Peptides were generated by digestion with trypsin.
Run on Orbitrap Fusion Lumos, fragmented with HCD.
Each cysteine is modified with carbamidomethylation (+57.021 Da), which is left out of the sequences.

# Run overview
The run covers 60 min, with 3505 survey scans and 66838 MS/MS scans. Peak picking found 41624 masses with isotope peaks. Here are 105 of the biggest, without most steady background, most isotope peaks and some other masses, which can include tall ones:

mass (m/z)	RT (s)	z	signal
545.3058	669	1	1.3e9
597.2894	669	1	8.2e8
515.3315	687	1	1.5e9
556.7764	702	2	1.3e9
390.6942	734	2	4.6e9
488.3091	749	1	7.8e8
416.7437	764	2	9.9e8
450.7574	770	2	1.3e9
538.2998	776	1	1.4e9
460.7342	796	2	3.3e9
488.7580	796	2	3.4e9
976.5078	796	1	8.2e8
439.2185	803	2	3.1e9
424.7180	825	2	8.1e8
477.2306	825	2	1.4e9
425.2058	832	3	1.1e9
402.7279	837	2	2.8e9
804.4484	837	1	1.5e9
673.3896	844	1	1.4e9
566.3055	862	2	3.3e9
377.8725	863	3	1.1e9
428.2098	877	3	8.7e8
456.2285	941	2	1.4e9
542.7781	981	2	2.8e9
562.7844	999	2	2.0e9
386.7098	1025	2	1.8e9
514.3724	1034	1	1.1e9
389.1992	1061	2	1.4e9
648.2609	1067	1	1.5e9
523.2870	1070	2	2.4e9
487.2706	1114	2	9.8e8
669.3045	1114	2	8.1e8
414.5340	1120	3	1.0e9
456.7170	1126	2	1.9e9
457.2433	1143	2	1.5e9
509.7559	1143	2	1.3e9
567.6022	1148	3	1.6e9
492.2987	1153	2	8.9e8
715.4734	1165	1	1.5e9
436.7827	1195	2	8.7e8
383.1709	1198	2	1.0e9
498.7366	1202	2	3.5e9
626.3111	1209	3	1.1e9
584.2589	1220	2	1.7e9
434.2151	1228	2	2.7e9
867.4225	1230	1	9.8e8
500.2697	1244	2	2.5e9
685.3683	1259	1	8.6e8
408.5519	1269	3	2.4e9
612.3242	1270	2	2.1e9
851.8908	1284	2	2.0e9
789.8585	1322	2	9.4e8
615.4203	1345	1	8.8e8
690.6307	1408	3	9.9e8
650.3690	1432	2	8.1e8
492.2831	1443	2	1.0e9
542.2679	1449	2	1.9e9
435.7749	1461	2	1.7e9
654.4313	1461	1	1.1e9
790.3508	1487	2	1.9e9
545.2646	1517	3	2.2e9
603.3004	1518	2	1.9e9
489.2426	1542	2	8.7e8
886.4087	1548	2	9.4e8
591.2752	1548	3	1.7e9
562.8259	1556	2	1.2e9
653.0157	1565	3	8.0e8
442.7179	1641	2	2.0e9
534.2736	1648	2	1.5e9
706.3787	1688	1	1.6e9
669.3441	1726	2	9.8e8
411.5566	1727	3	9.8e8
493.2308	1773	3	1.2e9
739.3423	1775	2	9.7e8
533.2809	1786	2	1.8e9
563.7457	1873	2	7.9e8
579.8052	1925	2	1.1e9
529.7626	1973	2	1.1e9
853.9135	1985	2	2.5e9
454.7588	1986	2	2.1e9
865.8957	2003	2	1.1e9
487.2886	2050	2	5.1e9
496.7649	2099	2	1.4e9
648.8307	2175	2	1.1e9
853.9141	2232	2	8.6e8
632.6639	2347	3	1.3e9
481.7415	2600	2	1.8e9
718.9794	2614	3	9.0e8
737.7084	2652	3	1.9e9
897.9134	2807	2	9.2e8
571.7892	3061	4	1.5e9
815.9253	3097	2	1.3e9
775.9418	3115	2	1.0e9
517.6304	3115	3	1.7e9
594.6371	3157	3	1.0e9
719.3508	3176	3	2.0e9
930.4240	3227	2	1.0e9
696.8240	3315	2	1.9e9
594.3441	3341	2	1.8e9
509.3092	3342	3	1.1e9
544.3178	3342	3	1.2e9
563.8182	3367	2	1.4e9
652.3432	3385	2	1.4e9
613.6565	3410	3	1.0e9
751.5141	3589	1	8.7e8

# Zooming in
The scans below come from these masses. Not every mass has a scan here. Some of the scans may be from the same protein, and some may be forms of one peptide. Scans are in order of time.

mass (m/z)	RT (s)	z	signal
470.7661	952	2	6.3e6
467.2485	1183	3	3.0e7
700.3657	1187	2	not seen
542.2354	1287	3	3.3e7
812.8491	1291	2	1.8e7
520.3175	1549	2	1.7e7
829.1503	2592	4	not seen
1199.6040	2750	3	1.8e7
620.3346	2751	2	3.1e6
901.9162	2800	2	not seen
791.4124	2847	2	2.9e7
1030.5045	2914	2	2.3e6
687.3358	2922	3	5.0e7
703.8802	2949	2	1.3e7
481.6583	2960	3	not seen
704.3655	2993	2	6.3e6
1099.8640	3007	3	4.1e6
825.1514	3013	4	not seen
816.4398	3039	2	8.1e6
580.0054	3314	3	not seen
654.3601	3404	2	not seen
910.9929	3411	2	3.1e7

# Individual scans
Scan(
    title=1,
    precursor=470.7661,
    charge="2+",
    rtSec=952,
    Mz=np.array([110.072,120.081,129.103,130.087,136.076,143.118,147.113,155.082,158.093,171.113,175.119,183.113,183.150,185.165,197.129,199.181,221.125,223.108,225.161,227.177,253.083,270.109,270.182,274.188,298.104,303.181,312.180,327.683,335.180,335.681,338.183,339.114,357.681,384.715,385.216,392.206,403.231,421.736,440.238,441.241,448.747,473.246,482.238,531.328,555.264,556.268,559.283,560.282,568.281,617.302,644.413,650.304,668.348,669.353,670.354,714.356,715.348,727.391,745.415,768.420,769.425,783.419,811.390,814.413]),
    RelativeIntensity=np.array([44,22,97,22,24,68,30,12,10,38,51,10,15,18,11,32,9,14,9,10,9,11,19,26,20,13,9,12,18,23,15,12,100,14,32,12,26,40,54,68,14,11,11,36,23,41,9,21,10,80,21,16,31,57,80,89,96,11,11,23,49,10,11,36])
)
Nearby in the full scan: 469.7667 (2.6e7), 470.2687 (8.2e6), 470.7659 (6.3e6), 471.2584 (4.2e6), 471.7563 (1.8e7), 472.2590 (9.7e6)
Putative peptide: ILPGAENAR - 0.98
Peak labels: {"y1+": 175.119, "y5+": 560.282, "y6+": 617.302, "y7+": 714.356, "y7++": 357.681, "b2+": 227.177, "y1-NH3+": 158.093, "a2+": 199.181}
Another precursor seems to contribute: GLVLDHGAR/2 at m/z 469.27, with b2+ 171.113, b3+ 270.182, y3+ 303.181, y4+ 440.238, y5+ 555.264, y6+ 668.348

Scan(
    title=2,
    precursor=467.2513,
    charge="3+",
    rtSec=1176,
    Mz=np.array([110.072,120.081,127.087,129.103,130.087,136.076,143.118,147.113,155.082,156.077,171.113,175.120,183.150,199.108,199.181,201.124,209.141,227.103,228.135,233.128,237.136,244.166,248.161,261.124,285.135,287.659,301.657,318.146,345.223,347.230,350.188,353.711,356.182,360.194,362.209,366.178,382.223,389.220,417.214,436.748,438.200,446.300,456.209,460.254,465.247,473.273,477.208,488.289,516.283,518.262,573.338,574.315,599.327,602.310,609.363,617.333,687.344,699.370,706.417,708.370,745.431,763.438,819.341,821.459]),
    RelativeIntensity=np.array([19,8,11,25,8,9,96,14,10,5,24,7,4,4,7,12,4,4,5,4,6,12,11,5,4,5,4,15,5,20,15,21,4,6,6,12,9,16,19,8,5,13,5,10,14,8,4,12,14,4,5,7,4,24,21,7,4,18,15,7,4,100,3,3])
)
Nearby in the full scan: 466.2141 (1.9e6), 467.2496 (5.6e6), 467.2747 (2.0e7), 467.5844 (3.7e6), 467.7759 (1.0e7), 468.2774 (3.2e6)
Putative peptide: DIHVHVPEGATPK - 0.99
Peak labels: {"y1+": 147.113, "y2+": 244.166, "y5+": 473.273, "y7+": 699.370, "y7++": 350.188, "b3+": 366.178, "b4+": 465.247, "b4++": 233.128, "b5+": 602.310, "b5++": 301.657, "y1-H2O+": 129.103, "y1-NH3+": 130.087, "y5-H2O++": 228.135, "a2+": 201.124, "a5+": 574.315, "int. PEGAT": 456.209, "imm(H)": 110.072}

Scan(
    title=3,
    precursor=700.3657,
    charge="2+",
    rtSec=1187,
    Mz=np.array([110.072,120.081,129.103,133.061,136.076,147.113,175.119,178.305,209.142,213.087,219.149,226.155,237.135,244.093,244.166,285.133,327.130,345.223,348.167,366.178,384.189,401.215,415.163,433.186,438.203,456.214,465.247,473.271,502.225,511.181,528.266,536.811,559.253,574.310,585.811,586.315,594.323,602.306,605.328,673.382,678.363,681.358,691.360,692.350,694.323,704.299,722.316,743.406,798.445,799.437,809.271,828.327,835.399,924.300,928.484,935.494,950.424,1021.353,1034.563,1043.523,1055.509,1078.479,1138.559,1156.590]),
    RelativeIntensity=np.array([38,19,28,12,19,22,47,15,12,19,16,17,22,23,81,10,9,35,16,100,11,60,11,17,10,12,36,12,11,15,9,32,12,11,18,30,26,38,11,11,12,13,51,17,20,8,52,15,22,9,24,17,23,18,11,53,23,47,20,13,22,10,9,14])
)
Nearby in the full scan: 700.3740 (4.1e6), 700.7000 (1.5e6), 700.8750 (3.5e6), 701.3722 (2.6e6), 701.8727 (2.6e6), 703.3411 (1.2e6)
Same neutral mass as scan 2, at another charge and at about the same time. The peaks in common include that scan's b3+, b4+, b5+, y1+, y2+ and y5+.
Putative peptide: DIHVHVPEGATPK - 0.90
Peak labels: {"y1+": 147.113, "y2+": 244.166, "y5+": 473.271, "y9+": 935.494, "y10+": 1034.563, "y11++": 586.315, "b3+": 366.178, "b4+": 465.247, "b5+": 602.306, "b10++": 528.266, "y1-H2O+": 129.103, "y2-H2O+": 226.155, "y7-H2O+": 681.358, "b3-H2O+": 348.167, "b11-H2O+": 1138.559, "a5+": 574.310, "p-H2O++": 691.360, "imm(H)": 110.072}

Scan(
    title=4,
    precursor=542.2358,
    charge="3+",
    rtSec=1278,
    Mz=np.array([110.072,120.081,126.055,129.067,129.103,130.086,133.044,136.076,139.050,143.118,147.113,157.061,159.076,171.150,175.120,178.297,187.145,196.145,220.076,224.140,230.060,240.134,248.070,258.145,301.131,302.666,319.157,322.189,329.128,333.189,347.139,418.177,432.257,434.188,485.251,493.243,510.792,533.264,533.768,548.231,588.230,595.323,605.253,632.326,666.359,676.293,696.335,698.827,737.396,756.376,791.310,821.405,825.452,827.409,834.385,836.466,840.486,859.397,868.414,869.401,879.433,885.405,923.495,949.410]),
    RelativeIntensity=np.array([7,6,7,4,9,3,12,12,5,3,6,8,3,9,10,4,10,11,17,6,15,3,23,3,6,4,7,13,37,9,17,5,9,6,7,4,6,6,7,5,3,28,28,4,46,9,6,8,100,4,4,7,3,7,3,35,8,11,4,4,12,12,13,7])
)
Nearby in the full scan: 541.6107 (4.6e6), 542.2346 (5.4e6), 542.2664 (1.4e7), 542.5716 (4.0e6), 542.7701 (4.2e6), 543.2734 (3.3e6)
Putative peptide: ALHYFSDDAGNDGDK - 0.99
Peak labels: {"y1+": 147.113, "y3+": 319.157, "y4+": 434.188, "y5+": 548.231, "y6+": 605.253, "y7+": 676.293, "y8+": 791.310, "b3+": 322.189, "b4+": 485.251, "b5+": 632.326, "b7+": 834.385, "b8+": 949.410, "y1-H2O+": 129.103, "y1-NH3+": 130.086, "y6-NH3+": 588.230, "imm(H)": 110.072, "imm(F)": 120.081, "imm(Y)": 136.076}
Another precursor seems to contribute: CSVAAYVSAR/2 at m/z 542.27, with y1+ 175.120, b2+ 248.070, y3+ 333.189, b3+ 347.139, b4+ 418.177, y4+ 432.257, y5+ 595.323, y6+ 666.359, y7+ 737.396, y8+ 836.466, y9+ 923.495

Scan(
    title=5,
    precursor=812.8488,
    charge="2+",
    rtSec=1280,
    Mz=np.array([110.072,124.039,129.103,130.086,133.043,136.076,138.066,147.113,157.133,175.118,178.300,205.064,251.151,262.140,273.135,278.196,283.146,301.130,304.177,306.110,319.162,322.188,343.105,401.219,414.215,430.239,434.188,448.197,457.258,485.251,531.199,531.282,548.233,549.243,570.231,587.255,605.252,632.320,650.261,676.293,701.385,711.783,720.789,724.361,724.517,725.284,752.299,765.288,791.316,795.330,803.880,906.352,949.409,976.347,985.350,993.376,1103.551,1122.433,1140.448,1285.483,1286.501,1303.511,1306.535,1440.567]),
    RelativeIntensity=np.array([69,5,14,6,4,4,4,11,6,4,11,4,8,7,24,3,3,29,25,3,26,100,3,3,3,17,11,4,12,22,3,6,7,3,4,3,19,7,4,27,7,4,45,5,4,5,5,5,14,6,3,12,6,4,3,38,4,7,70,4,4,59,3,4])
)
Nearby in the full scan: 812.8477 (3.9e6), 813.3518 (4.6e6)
Same neutral mass as scan 4, at another charge and at about the same time. Recurring here: that scan's b8+, y1+, y3+, y4+, y5+, y6+, y7+ and y8+.
Putative peptide: ALHYFSDDAGNDGDK - 0.99
Peak labels: {"y1+": 147.113, "y2+": 262.140, "y3+": 319.162, "y4+": 434.188, "y5+": 548.233, "y6+": 605.252, "y7+": 676.293, "y8+": 791.316, "y9+": 906.352, "y10+": 993.376, "y11+": 1140.448, "y12+": 1303.511, "y13+": 1440.567, "y13++": 720.789, "b3+": 322.188, "b4+": 485.251, "b5+": 632.320, "b8+": 949.409, "b12+": 1306.535, "y1-H2O+": 129.103, "y1-NH3+": 130.086, "y10-NH3+": 976.347, "y11-H2O+": 1122.433, "y13-H2O++": 711.783, "b3-H2O+": 304.177, "b11-H2O++": 587.255, "a2+": 157.133, "a4+": 457.258, "int. LH": 251.151, "int. HY-CO": 273.135, "int. HY": 301.130, "int. LHY": 414.215, "int. HYF": 448.197, "imm(H)": 110.072, "imm(Y)": 136.076}

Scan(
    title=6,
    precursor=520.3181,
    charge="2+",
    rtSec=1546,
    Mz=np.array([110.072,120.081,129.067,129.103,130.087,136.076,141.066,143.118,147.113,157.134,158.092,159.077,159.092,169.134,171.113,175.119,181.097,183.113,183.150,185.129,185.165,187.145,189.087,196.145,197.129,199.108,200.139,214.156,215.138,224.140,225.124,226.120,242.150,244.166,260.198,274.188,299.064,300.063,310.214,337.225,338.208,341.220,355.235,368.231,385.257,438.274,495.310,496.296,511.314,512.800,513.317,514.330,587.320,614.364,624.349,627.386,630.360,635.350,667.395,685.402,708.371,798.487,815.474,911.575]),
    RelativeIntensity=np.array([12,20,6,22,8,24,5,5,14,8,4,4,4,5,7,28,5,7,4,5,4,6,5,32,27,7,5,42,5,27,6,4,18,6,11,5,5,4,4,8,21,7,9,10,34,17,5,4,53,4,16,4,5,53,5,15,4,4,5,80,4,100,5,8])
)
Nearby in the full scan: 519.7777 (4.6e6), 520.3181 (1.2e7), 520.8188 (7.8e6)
Putative peptide: QLLATQPLR - 0.99
Peak labels: {"y1+": 175.119, "y3+": 385.257, "y4+": 513.317, "y5+": 614.364, "y6+": 685.402, "y7+": 798.487, "y8+": 911.575, "b2+": 242.150, "b3+": 355.235, "y1-NH3+": 158.092, "y3-NH3+": 368.231, "y6-H2O+": 667.395, "b2-H2O+": 224.140, "b2-NH3+": 225.124, "b3-H2O+": 337.225, "b3-NH3+": 338.208, "a2+": 214.156, "p-H2O++": 511.314, "int. LA-CO": 157.134, "int. LA": 185.129, "int. QP": 226.120}

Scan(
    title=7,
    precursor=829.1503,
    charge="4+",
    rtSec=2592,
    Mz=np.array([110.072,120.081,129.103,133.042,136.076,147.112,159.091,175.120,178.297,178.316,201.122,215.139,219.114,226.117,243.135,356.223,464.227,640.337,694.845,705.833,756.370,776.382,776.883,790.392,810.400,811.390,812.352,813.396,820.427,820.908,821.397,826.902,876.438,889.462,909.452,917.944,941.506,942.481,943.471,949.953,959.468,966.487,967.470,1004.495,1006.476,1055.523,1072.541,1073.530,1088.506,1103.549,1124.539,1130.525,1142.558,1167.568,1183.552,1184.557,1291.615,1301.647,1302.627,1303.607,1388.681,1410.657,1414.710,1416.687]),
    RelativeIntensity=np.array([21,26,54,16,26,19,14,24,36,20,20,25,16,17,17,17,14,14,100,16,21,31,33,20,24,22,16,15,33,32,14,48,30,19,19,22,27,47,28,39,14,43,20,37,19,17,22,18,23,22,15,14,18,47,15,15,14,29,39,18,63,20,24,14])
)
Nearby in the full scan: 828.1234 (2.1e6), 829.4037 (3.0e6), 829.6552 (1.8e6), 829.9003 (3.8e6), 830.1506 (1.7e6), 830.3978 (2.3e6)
Putative peptide: VKAEQAGEELSCIM[+15.9949]VTYPSTHGVYEETIR - 0.99
Peak labels: {"y1+": 175.120, "y6+": 810.400, "y7+": 909.452, "y8+": 966.487, "y9+": 1103.549, "y11+": 1291.615, "y12+": 1388.681, "y12++": 694.845, "y13++": 776.382, "y14++": 826.902, "y15++": 876.438, "y16++": 949.953, "y17++": 1006.476, "b8+": 813.396, "b10+": 1055.523, "b11+": 1142.558, "b11-H2O+": 1124.539, "imm(H)": 110.072, "imm(C(cam))": 133.042, "imm(Y)": 136.076, "y13++ 13C": 776.883}

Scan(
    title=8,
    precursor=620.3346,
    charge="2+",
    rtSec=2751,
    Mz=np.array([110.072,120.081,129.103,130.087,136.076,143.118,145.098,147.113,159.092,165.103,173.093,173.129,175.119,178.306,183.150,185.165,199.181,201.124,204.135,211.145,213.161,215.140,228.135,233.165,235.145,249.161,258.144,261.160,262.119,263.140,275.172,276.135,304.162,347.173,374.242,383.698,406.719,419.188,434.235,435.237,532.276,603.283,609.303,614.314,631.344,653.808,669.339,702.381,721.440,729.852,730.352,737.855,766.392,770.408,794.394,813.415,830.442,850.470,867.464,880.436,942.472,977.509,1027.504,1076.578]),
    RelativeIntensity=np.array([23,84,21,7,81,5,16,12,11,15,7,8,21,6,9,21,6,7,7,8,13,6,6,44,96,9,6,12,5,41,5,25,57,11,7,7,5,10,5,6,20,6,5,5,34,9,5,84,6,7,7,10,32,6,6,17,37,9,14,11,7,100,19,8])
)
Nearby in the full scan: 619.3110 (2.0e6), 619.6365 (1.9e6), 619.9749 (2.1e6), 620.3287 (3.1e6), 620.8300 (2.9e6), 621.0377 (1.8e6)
Putative peptide: VIFNPSFPYR - 0.90
Peak labels: {"y1+": 175.119, "y3+": 435.237, "y5+": 669.339, "y6+": 766.392, "y6++": 383.698, "y7+": 880.436, "y8+": 1027.504, "b2+": 213.161, "a2+": 185.165, "imm(F)": 120.081, "imm(Y)": 136.076}

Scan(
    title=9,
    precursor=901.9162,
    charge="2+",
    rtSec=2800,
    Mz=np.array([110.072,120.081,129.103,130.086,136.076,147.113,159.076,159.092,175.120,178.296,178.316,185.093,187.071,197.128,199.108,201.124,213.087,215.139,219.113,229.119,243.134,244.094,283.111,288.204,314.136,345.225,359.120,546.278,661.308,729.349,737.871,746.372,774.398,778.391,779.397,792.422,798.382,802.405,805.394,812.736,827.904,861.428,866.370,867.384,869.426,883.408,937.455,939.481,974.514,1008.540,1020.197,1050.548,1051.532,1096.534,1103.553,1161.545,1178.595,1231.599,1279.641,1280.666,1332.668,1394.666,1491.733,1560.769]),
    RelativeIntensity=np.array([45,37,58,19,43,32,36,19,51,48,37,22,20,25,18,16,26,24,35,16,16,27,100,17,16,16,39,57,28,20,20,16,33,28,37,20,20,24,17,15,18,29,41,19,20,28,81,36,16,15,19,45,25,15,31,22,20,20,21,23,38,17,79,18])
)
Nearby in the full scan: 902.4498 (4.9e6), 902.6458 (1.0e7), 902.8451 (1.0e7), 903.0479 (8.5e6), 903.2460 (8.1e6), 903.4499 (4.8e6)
Putative peptide: M[+15.9949]YPDTQLYIDGQWR isolated at M+1 - 0.99
Peak labels: {"y1+": 175.120, "y4+": 546.278, "y5+": 661.308, "y6+": 774.398, "y7+": 937.455, "y8+": 1050.548, "y9+": 1178.595, "y10+": 1279.641, "y11+": 1394.666, "y12+": 1491.733, "y12++": 746.372, "y13++": 827.904, "a2+": 283.111, "p-CH4SO++": 869.426, "int. PDT": 314.136, "imm(Y)": 136.076, "imm(W)": 159.092}

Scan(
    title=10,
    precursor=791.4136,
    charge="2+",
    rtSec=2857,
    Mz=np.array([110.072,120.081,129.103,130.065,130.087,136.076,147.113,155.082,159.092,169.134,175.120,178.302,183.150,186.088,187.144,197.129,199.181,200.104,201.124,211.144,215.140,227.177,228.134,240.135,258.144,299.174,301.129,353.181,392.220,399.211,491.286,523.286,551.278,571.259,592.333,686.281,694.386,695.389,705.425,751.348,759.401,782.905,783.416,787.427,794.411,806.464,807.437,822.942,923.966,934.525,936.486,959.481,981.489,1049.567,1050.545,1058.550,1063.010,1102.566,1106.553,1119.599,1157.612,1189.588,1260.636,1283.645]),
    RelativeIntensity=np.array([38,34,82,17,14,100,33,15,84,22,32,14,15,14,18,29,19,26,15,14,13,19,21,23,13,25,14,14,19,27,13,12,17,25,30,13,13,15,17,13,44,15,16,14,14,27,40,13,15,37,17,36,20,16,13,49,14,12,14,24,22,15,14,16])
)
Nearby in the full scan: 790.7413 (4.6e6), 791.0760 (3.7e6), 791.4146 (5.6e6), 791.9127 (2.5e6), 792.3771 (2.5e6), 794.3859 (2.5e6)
Putative peptide: QAVAYLEPYIEASK - 0.90
Peak labels: {"y1+": 147.113, "y7+": 807.437, "y8+": 936.486, "y9+": 1049.567, "y11+": 1283.645, "b2+": 200.104, "b3+": 299.174, "y1-H2O+": 129.103, "y1-NH3+": 130.087, "b4-NH3+": 353.181, "b11-NH3+": 1260.636, "p-NH3++": 782.905, "imm(Y)": 136.076}

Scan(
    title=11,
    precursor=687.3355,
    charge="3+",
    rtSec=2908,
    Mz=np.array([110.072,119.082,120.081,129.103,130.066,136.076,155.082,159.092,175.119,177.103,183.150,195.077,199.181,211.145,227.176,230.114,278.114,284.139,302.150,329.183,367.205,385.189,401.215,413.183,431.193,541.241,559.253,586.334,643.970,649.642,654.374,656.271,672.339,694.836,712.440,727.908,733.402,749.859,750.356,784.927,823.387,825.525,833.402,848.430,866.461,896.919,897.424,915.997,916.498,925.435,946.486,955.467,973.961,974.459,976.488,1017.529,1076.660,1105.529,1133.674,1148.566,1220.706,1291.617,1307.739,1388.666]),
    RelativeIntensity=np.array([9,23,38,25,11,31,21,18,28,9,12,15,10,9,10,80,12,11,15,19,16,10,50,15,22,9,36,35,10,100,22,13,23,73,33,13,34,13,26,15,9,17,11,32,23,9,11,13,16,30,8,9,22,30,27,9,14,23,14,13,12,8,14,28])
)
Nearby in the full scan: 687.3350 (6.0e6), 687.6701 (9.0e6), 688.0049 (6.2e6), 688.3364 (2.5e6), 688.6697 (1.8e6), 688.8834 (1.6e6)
Putative peptide: unassigned

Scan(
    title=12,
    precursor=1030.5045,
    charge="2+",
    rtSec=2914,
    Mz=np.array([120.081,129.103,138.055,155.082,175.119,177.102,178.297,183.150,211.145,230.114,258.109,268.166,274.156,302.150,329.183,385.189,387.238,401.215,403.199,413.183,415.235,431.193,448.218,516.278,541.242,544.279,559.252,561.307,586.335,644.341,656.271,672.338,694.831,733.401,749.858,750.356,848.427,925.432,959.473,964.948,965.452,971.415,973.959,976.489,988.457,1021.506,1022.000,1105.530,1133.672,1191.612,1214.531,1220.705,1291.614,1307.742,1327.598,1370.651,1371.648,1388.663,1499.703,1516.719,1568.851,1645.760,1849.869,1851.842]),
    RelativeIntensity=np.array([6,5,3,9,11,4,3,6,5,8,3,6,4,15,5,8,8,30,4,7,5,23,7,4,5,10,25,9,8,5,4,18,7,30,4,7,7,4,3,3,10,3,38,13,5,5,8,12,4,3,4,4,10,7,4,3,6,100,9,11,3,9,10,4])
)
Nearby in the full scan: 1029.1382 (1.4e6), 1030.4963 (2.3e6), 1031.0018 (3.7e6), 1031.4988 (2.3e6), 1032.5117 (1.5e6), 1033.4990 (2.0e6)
Putative peptide: no reliable match

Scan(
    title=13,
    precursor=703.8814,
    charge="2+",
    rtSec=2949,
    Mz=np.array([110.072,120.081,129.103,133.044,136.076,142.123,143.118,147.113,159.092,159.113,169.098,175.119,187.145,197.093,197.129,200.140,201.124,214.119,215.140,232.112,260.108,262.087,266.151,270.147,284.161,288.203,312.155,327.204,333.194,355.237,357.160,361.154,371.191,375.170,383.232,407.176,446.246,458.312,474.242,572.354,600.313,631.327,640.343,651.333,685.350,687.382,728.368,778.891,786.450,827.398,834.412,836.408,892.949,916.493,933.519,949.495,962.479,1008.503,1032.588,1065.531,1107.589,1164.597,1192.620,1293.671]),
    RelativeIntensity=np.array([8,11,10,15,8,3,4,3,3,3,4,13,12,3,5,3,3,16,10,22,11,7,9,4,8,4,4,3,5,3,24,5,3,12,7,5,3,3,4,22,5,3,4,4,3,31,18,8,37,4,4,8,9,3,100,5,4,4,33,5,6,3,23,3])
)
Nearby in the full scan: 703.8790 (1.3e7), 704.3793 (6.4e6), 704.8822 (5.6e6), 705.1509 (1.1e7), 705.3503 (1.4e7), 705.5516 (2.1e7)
Putative peptide: LTCVFVDNGLLR - 0.99
Peak labels: {"y1+": 175.119, "y2+": 288.203, "y4+": 458.312, "y5+": 572.354, "y6+": 687.382, "y7+": 786.450, "y8+": 933.519, "y9+": 1032.588, "y10+": 1192.620, "y11+": 1293.671, "b2+": 215.140, "b3+": 375.170, "b4+": 474.242, "y8-NH3+": 916.493, "b2-H2O+": 197.129, "b3-H2O+": 357.160, "a2+": 187.145, "a4+": 446.246, "int. CV-CO": 232.112, "int. CV": 260.108, "int. TC": 262.087, "int. TCV": 361.154, "int. CVF": 407.176, "imm(F)": 120.081, "imm(C(cam))": 133.044}

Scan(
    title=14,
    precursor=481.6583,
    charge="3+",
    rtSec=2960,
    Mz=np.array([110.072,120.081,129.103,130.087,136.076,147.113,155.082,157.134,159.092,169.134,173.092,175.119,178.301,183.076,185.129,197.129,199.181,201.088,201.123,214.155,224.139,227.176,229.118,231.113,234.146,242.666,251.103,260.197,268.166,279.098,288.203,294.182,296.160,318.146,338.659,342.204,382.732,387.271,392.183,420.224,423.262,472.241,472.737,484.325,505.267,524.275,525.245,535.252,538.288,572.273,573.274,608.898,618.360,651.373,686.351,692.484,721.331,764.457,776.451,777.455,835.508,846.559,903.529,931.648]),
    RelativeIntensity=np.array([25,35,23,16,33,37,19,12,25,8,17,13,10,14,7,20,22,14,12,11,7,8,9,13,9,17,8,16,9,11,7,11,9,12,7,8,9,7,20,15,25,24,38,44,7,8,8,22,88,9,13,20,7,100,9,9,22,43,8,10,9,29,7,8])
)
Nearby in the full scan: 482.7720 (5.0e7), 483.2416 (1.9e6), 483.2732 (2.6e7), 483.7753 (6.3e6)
Putative peptide: unidentified

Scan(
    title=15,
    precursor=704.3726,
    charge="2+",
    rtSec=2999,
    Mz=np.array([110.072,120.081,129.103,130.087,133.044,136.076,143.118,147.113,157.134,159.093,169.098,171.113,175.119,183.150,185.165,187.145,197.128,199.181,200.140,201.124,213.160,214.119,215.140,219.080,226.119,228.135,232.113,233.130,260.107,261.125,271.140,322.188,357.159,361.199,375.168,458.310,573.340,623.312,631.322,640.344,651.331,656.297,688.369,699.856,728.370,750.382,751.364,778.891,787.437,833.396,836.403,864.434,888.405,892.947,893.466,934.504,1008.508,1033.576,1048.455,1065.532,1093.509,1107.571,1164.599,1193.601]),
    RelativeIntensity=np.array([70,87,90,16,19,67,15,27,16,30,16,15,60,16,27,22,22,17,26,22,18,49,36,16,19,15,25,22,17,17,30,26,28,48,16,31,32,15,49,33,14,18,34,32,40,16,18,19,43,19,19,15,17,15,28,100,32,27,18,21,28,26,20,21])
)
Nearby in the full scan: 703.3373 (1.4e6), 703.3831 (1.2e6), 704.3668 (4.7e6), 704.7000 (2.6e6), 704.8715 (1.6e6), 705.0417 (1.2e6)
Relative to scan 13, this peptide measures about 0.98 Da heavier. Shared peaks include that scan's b2+, b3+, y1+ and y4+. Moved by the same mass: that scan's y5+ to 573.340, y6+ to 688.369, y7+ to 787.437, y8+ to 934.504, y9+ to 1033.576.
Putative peptide: LTCVFVDN[+0.9840]GLLR - 0.99
Peak labels: {"y1+": 175.119, "y4+": 458.310, "y5+": 573.340, "y6+": 688.369, "y7+": 787.437, "y8+": 934.504, "y9+": 1033.576, "y10+": 1193.601, "b2+": 215.140, "b3+": 375.168, "b2-H2O+": 197.128, "b3-H2O+": 357.159, "a2+": 187.145, "imm(F)": 120.081, "imm(C(cam))": 133.044}

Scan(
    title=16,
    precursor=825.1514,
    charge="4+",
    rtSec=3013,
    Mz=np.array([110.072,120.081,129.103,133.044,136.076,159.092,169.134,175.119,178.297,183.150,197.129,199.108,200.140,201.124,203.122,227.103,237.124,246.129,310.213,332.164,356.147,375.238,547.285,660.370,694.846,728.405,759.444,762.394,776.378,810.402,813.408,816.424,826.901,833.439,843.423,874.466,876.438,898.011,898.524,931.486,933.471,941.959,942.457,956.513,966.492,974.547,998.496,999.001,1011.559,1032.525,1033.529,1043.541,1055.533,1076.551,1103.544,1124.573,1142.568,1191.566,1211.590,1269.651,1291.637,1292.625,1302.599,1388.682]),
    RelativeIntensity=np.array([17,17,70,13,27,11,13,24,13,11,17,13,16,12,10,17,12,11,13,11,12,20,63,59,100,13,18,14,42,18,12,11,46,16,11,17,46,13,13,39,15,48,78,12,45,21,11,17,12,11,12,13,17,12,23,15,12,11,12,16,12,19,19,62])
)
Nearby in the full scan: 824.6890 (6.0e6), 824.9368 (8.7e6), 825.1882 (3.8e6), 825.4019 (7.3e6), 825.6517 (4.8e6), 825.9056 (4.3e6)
Relative to scan 7, the neutral mass is about 16.00 Da lighter. Recurring here: that scan's y8+, y9+, y11+, y12+, y12++, y13++, y14++ and y15++. Moved by the same mass, divided by the ion's charge: scan 7's y16++ to 941.959, y17++ to 998.496.
Putative peptide: VKAEQAGEELSCIMVTYPSTHGVYEETIR - 0.99
Peak labels: {"y1+": 175.119, "y6+": 810.402, "y8+": 966.492, "y9+": 1103.544, "y11+": 1291.637, "y12+": 1388.682, "y12++": 694.846, "y13++": 776.378, "y14++": 826.901, "y15++": 876.438, "y16++": 941.959, "y17++": 998.496, "b8+": 813.408, "b9+": 942.457, "b10+": 1055.533, "b11+": 1142.568, "b12+": 1302.599, "b11-H2O+": 1124.573, "int. LS": 201.124, "int. MVT": 332.164, "imm(H)": 110.072, "imm(C(cam))": 133.044, "imm(Y)": 136.076, "y17++ 13C": 999.001}
Another precursor seems to contribute: AKPVLLEPIM[+15.9949]KVEVETPEENTGDVIGDLSR/4 at m/z 824.44, with b2+ 200.140, y3+ 375.238, y5+ 547.285, y6+ 660.370, y8+ 874.466, y9+ 931.486

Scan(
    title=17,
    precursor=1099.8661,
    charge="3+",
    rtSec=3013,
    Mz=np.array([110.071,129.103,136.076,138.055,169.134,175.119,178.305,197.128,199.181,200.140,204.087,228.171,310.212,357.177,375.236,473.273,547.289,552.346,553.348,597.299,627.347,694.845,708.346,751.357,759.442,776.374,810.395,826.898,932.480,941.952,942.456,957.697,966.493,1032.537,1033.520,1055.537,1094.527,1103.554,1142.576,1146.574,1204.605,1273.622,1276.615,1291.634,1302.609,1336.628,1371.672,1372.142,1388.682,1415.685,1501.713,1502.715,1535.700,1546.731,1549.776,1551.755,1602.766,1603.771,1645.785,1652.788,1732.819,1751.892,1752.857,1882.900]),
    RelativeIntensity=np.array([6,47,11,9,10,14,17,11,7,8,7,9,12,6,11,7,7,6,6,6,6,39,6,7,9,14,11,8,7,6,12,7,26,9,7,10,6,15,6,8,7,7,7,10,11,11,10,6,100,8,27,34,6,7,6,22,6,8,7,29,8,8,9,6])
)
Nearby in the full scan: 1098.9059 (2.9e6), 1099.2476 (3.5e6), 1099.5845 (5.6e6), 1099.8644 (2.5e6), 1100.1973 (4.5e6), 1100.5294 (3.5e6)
The same neutral mass as scan 16, at another charge and at about the same time. The peaks in common include that scan's y8+, y9+, y11+, y12+, y12++, y13++, y14++ and y16++.
Putative peptide: VKAEQAGEELSCIMVTYPSTHGVYEETIR - 0.99
Peak labels: {"y1+": 175.119, "y6+": 810.395, "y8+": 966.493, "y9+": 1103.554, "y10+": 1204.605, "y11+": 1291.634, "y12+": 1388.682, "y12++": 694.845, "y13+": 1551.755, "y13++": 776.374, "y14+": 1652.788, "y14++": 826.898, "y15+": 1751.892, "y16+": 1882.900, "y16++": 941.952, "y27++": 1535.700, "b2+": 228.171, "b6+": 627.347, "b9+": 942.456, "b10+": 1055.537, "b11+": 1142.576, "b12+": 1302.609, "b13+": 1415.685, "b13++": 708.346, "b14+": 1546.731, "b15+": 1645.785, "y11-H2O+": 1273.622, "y12-NH3+": 1371.672, "imm(H)": 110.071, "imm(Y)": 136.076}
Another precursor seems to contribute: AKPVLLEPIM[+15.9949]KVEVETPEENTGDVIGDLSR/3 at m/z 1098.91, with b2+ 200.140, y3+ 375.236, y7+ 759.442, y10+ 1032.537, y11+ 1146.574, y14+ 1501.713, y15+ 1602.766

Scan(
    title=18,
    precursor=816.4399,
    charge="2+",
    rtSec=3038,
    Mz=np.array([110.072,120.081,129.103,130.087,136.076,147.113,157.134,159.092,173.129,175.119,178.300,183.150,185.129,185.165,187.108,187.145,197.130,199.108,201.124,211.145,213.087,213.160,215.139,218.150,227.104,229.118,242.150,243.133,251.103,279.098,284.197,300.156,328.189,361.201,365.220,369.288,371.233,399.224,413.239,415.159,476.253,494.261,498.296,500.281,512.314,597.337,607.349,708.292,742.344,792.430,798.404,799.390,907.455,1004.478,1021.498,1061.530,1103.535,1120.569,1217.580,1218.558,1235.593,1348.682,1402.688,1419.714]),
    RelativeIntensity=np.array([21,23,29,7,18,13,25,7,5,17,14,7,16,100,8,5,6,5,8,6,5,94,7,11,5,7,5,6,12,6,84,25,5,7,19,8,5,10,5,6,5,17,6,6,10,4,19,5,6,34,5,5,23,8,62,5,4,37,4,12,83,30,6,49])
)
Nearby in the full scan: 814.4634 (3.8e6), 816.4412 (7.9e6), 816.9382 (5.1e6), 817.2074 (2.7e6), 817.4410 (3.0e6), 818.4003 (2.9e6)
Putative peptide: VIAIDVNQ[+0.9840]GQLDFAK - 0.55 or VIAIDVNQGQ[+0.9840]LDFAK - 0.40
Peak labels (best match): {"y1+": 147.113, "y2+": 218.150, "y3+": 365.220, "y8+": 907.455, "y9+": 1021.498, "y10+": 1120.569, "y11+": 1235.593, "y12+": 1348.682, "y13+": 1419.714, "b2+": 213.160, "b3+": 284.197, "b5+": 512.314, "y1-H2O+": 129.103, "y1-NH3+": 130.087, "y2-NH3+": 201.124, "y9-NH3+": 1004.478, "y10-NH3+": 1103.535, "y11-H2O+": 1217.580, "y11-NH3+": 1218.558, "y13-NH3+": 1402.688, "a2+": 185.165, "int. IA-CO": 157.134, "int. IA": 185.129, "int. ID": 229.118, "int. QL": 242.150, "int. AID": 300.156, "int. IDV": 328.189, "int. AIDV": 399.224, "int. IAID": 413.239, "imm(F)": 120.081}

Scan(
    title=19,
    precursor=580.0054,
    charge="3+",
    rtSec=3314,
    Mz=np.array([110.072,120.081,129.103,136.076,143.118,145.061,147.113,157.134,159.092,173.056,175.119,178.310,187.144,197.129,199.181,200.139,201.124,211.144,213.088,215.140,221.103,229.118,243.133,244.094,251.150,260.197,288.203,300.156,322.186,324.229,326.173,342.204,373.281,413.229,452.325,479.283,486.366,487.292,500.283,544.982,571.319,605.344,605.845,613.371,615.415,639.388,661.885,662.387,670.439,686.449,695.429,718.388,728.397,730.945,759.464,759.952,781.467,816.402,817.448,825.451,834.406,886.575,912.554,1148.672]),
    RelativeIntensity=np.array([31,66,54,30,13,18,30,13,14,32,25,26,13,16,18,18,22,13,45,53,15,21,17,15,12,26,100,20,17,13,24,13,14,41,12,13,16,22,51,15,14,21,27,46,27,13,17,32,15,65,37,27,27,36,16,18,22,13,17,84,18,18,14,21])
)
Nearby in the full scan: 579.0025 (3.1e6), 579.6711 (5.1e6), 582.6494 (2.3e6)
Putative peptide: ELFAKPLLPDLPDIR isolated at M+1 - 0.99
Peak labels: {"y1+": 175.119, "y2+": 288.203, "y4+": 500.283, "y5+": 613.371, "y6+": 728.397, "y7+": 825.451, "y7++": 413.229, "y10+": 1148.672, "b2+": 243.133, "b8+": 912.554, "b5-H2O+": 571.319, "b7-H2O+": 781.467, "a2+": 215.140, "int. PLL": 324.229, "int. LPD": 326.173, "int. KPLL": 452.325, "imm(F)": 120.081}

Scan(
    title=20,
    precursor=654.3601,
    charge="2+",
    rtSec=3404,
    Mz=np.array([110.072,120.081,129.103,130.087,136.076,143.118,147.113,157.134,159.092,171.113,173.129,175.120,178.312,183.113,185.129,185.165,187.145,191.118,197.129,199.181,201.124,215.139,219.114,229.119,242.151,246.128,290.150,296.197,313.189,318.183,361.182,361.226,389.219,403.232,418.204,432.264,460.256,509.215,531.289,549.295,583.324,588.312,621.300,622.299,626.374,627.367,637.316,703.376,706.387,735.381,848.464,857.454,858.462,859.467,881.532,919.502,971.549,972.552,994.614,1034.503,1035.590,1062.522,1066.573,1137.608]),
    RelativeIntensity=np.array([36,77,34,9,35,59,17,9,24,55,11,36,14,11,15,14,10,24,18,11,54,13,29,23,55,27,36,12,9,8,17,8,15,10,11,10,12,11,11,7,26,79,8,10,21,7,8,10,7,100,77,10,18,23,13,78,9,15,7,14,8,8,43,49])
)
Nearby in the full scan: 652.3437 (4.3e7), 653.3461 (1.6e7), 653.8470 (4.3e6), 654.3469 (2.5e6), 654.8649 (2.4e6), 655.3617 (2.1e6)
Putative peptide: AVAFALFGLQDR - 0.99
Peak labels: {"y1+": 175.120, "y2+": 290.150, "y3+": 418.204, "y4+": 531.289, "y5+": 588.312, "y6+": 735.381, "y7+": 848.464, "y8+": 919.502, "y9+": 1066.573, "y10+": 1137.608, "b2+": 171.113, "b3+": 242.151, "b4+": 389.219, "b5+": 460.256, "a2+": 143.118, "a4+": 361.226, "a5+": 432.264, "int. AL-CO": 157.134, "int. AL": 185.129, "int. AF-CO": 191.118, "int. AF": 219.114, "int. VAF": 318.183, "int. AFAL": 403.232, "imm(F)": 120.081}

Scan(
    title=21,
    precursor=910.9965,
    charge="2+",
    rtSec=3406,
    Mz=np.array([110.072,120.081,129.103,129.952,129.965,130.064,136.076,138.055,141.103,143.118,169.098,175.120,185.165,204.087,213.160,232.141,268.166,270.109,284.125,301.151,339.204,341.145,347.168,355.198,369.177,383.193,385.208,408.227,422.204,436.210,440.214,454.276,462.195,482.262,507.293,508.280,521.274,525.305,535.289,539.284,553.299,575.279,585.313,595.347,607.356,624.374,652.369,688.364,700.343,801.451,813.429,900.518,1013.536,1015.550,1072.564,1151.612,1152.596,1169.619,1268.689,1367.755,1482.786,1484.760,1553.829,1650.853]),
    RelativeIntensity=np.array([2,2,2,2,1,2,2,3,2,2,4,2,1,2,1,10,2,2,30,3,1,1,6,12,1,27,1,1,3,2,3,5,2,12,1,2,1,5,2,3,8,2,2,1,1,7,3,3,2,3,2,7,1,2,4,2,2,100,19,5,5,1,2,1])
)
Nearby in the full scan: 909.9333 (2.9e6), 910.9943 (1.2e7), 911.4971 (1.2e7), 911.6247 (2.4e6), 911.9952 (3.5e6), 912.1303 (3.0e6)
Putative peptide: GLPADVVPGDVLLLDDGR - 0.99
Peak labels: {"y1+": 175.120, "y2+": 232.141, "y3+": 347.168, "y4+": 462.195, "y5+": 575.279, "y6+": 688.364, "y7+": 801.451, "y8+": 900.518, "y9+": 1015.550, "y9++": 508.280, "y10+": 1072.564, "y11+": 1169.619, "y11++": 585.313, "y12+": 1268.689, "y13+": 1367.755, "y14+": 1482.786, "y15+": 1553.829, "b3+": 268.166, "b4+": 339.204, "b6+": 553.299, "b7+": 652.369, "y11-H2O+": 1151.612, "y11-NH3+": 1152.596, "b6-H2O+": 535.289, "a2+": 143.118, "a6+": 525.305, "a7+": 624.374, "int. PA-CO": 141.103, "int. PA": 169.098, "int. VL-CO": 185.165, "int. VL": 213.160, "int. PGD": 270.109, "int. PAD": 284.125, "int. VPGD": 369.177, "int. PADV": 383.193, "int. ADVV": 385.208, "int. PADVV": 482.262, "int. PGDVLL": 595.347}

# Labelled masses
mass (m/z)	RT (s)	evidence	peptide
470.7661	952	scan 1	ILPGAENAR
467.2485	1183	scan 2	DIHVHVPEGATPK
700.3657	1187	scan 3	DIHVHVPEGATPK
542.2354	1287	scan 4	ALHYFSDDAGNDGDK
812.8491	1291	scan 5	ALHYFSDDAGNDGDK
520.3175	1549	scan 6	QLLATQPLR
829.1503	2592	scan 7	VKAEQAGEELSCIM[+15.9949]VTYPSTHGVYEETIR
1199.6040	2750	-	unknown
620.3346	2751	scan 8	VIFNPSFPYR
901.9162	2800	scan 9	M[+15.9949]YPDTQLYIDGQWR isolated at M+1
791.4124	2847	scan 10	QAVAYLEPYIEASK
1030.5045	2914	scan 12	unknown
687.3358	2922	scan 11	unknown
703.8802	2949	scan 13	LTCVFVDNGLLR
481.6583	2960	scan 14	unknown
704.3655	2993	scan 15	LTCVFVDN[+0.9840]GLLR
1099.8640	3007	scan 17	VKAEQAGEELSCIMVTYPSTHGVYEETIR
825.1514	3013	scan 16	VKAEQAGEELSCIMVTYPSTHGVYEETIR
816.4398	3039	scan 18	VIAIDVNQ[+0.9840]GQLDFAK (site uncertain)
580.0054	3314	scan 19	ELFAKPLLPDLPDIR isolated at M+1
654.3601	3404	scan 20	AVAFALFGLQDR
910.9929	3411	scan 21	GLPADVVPGDVLLLDDGR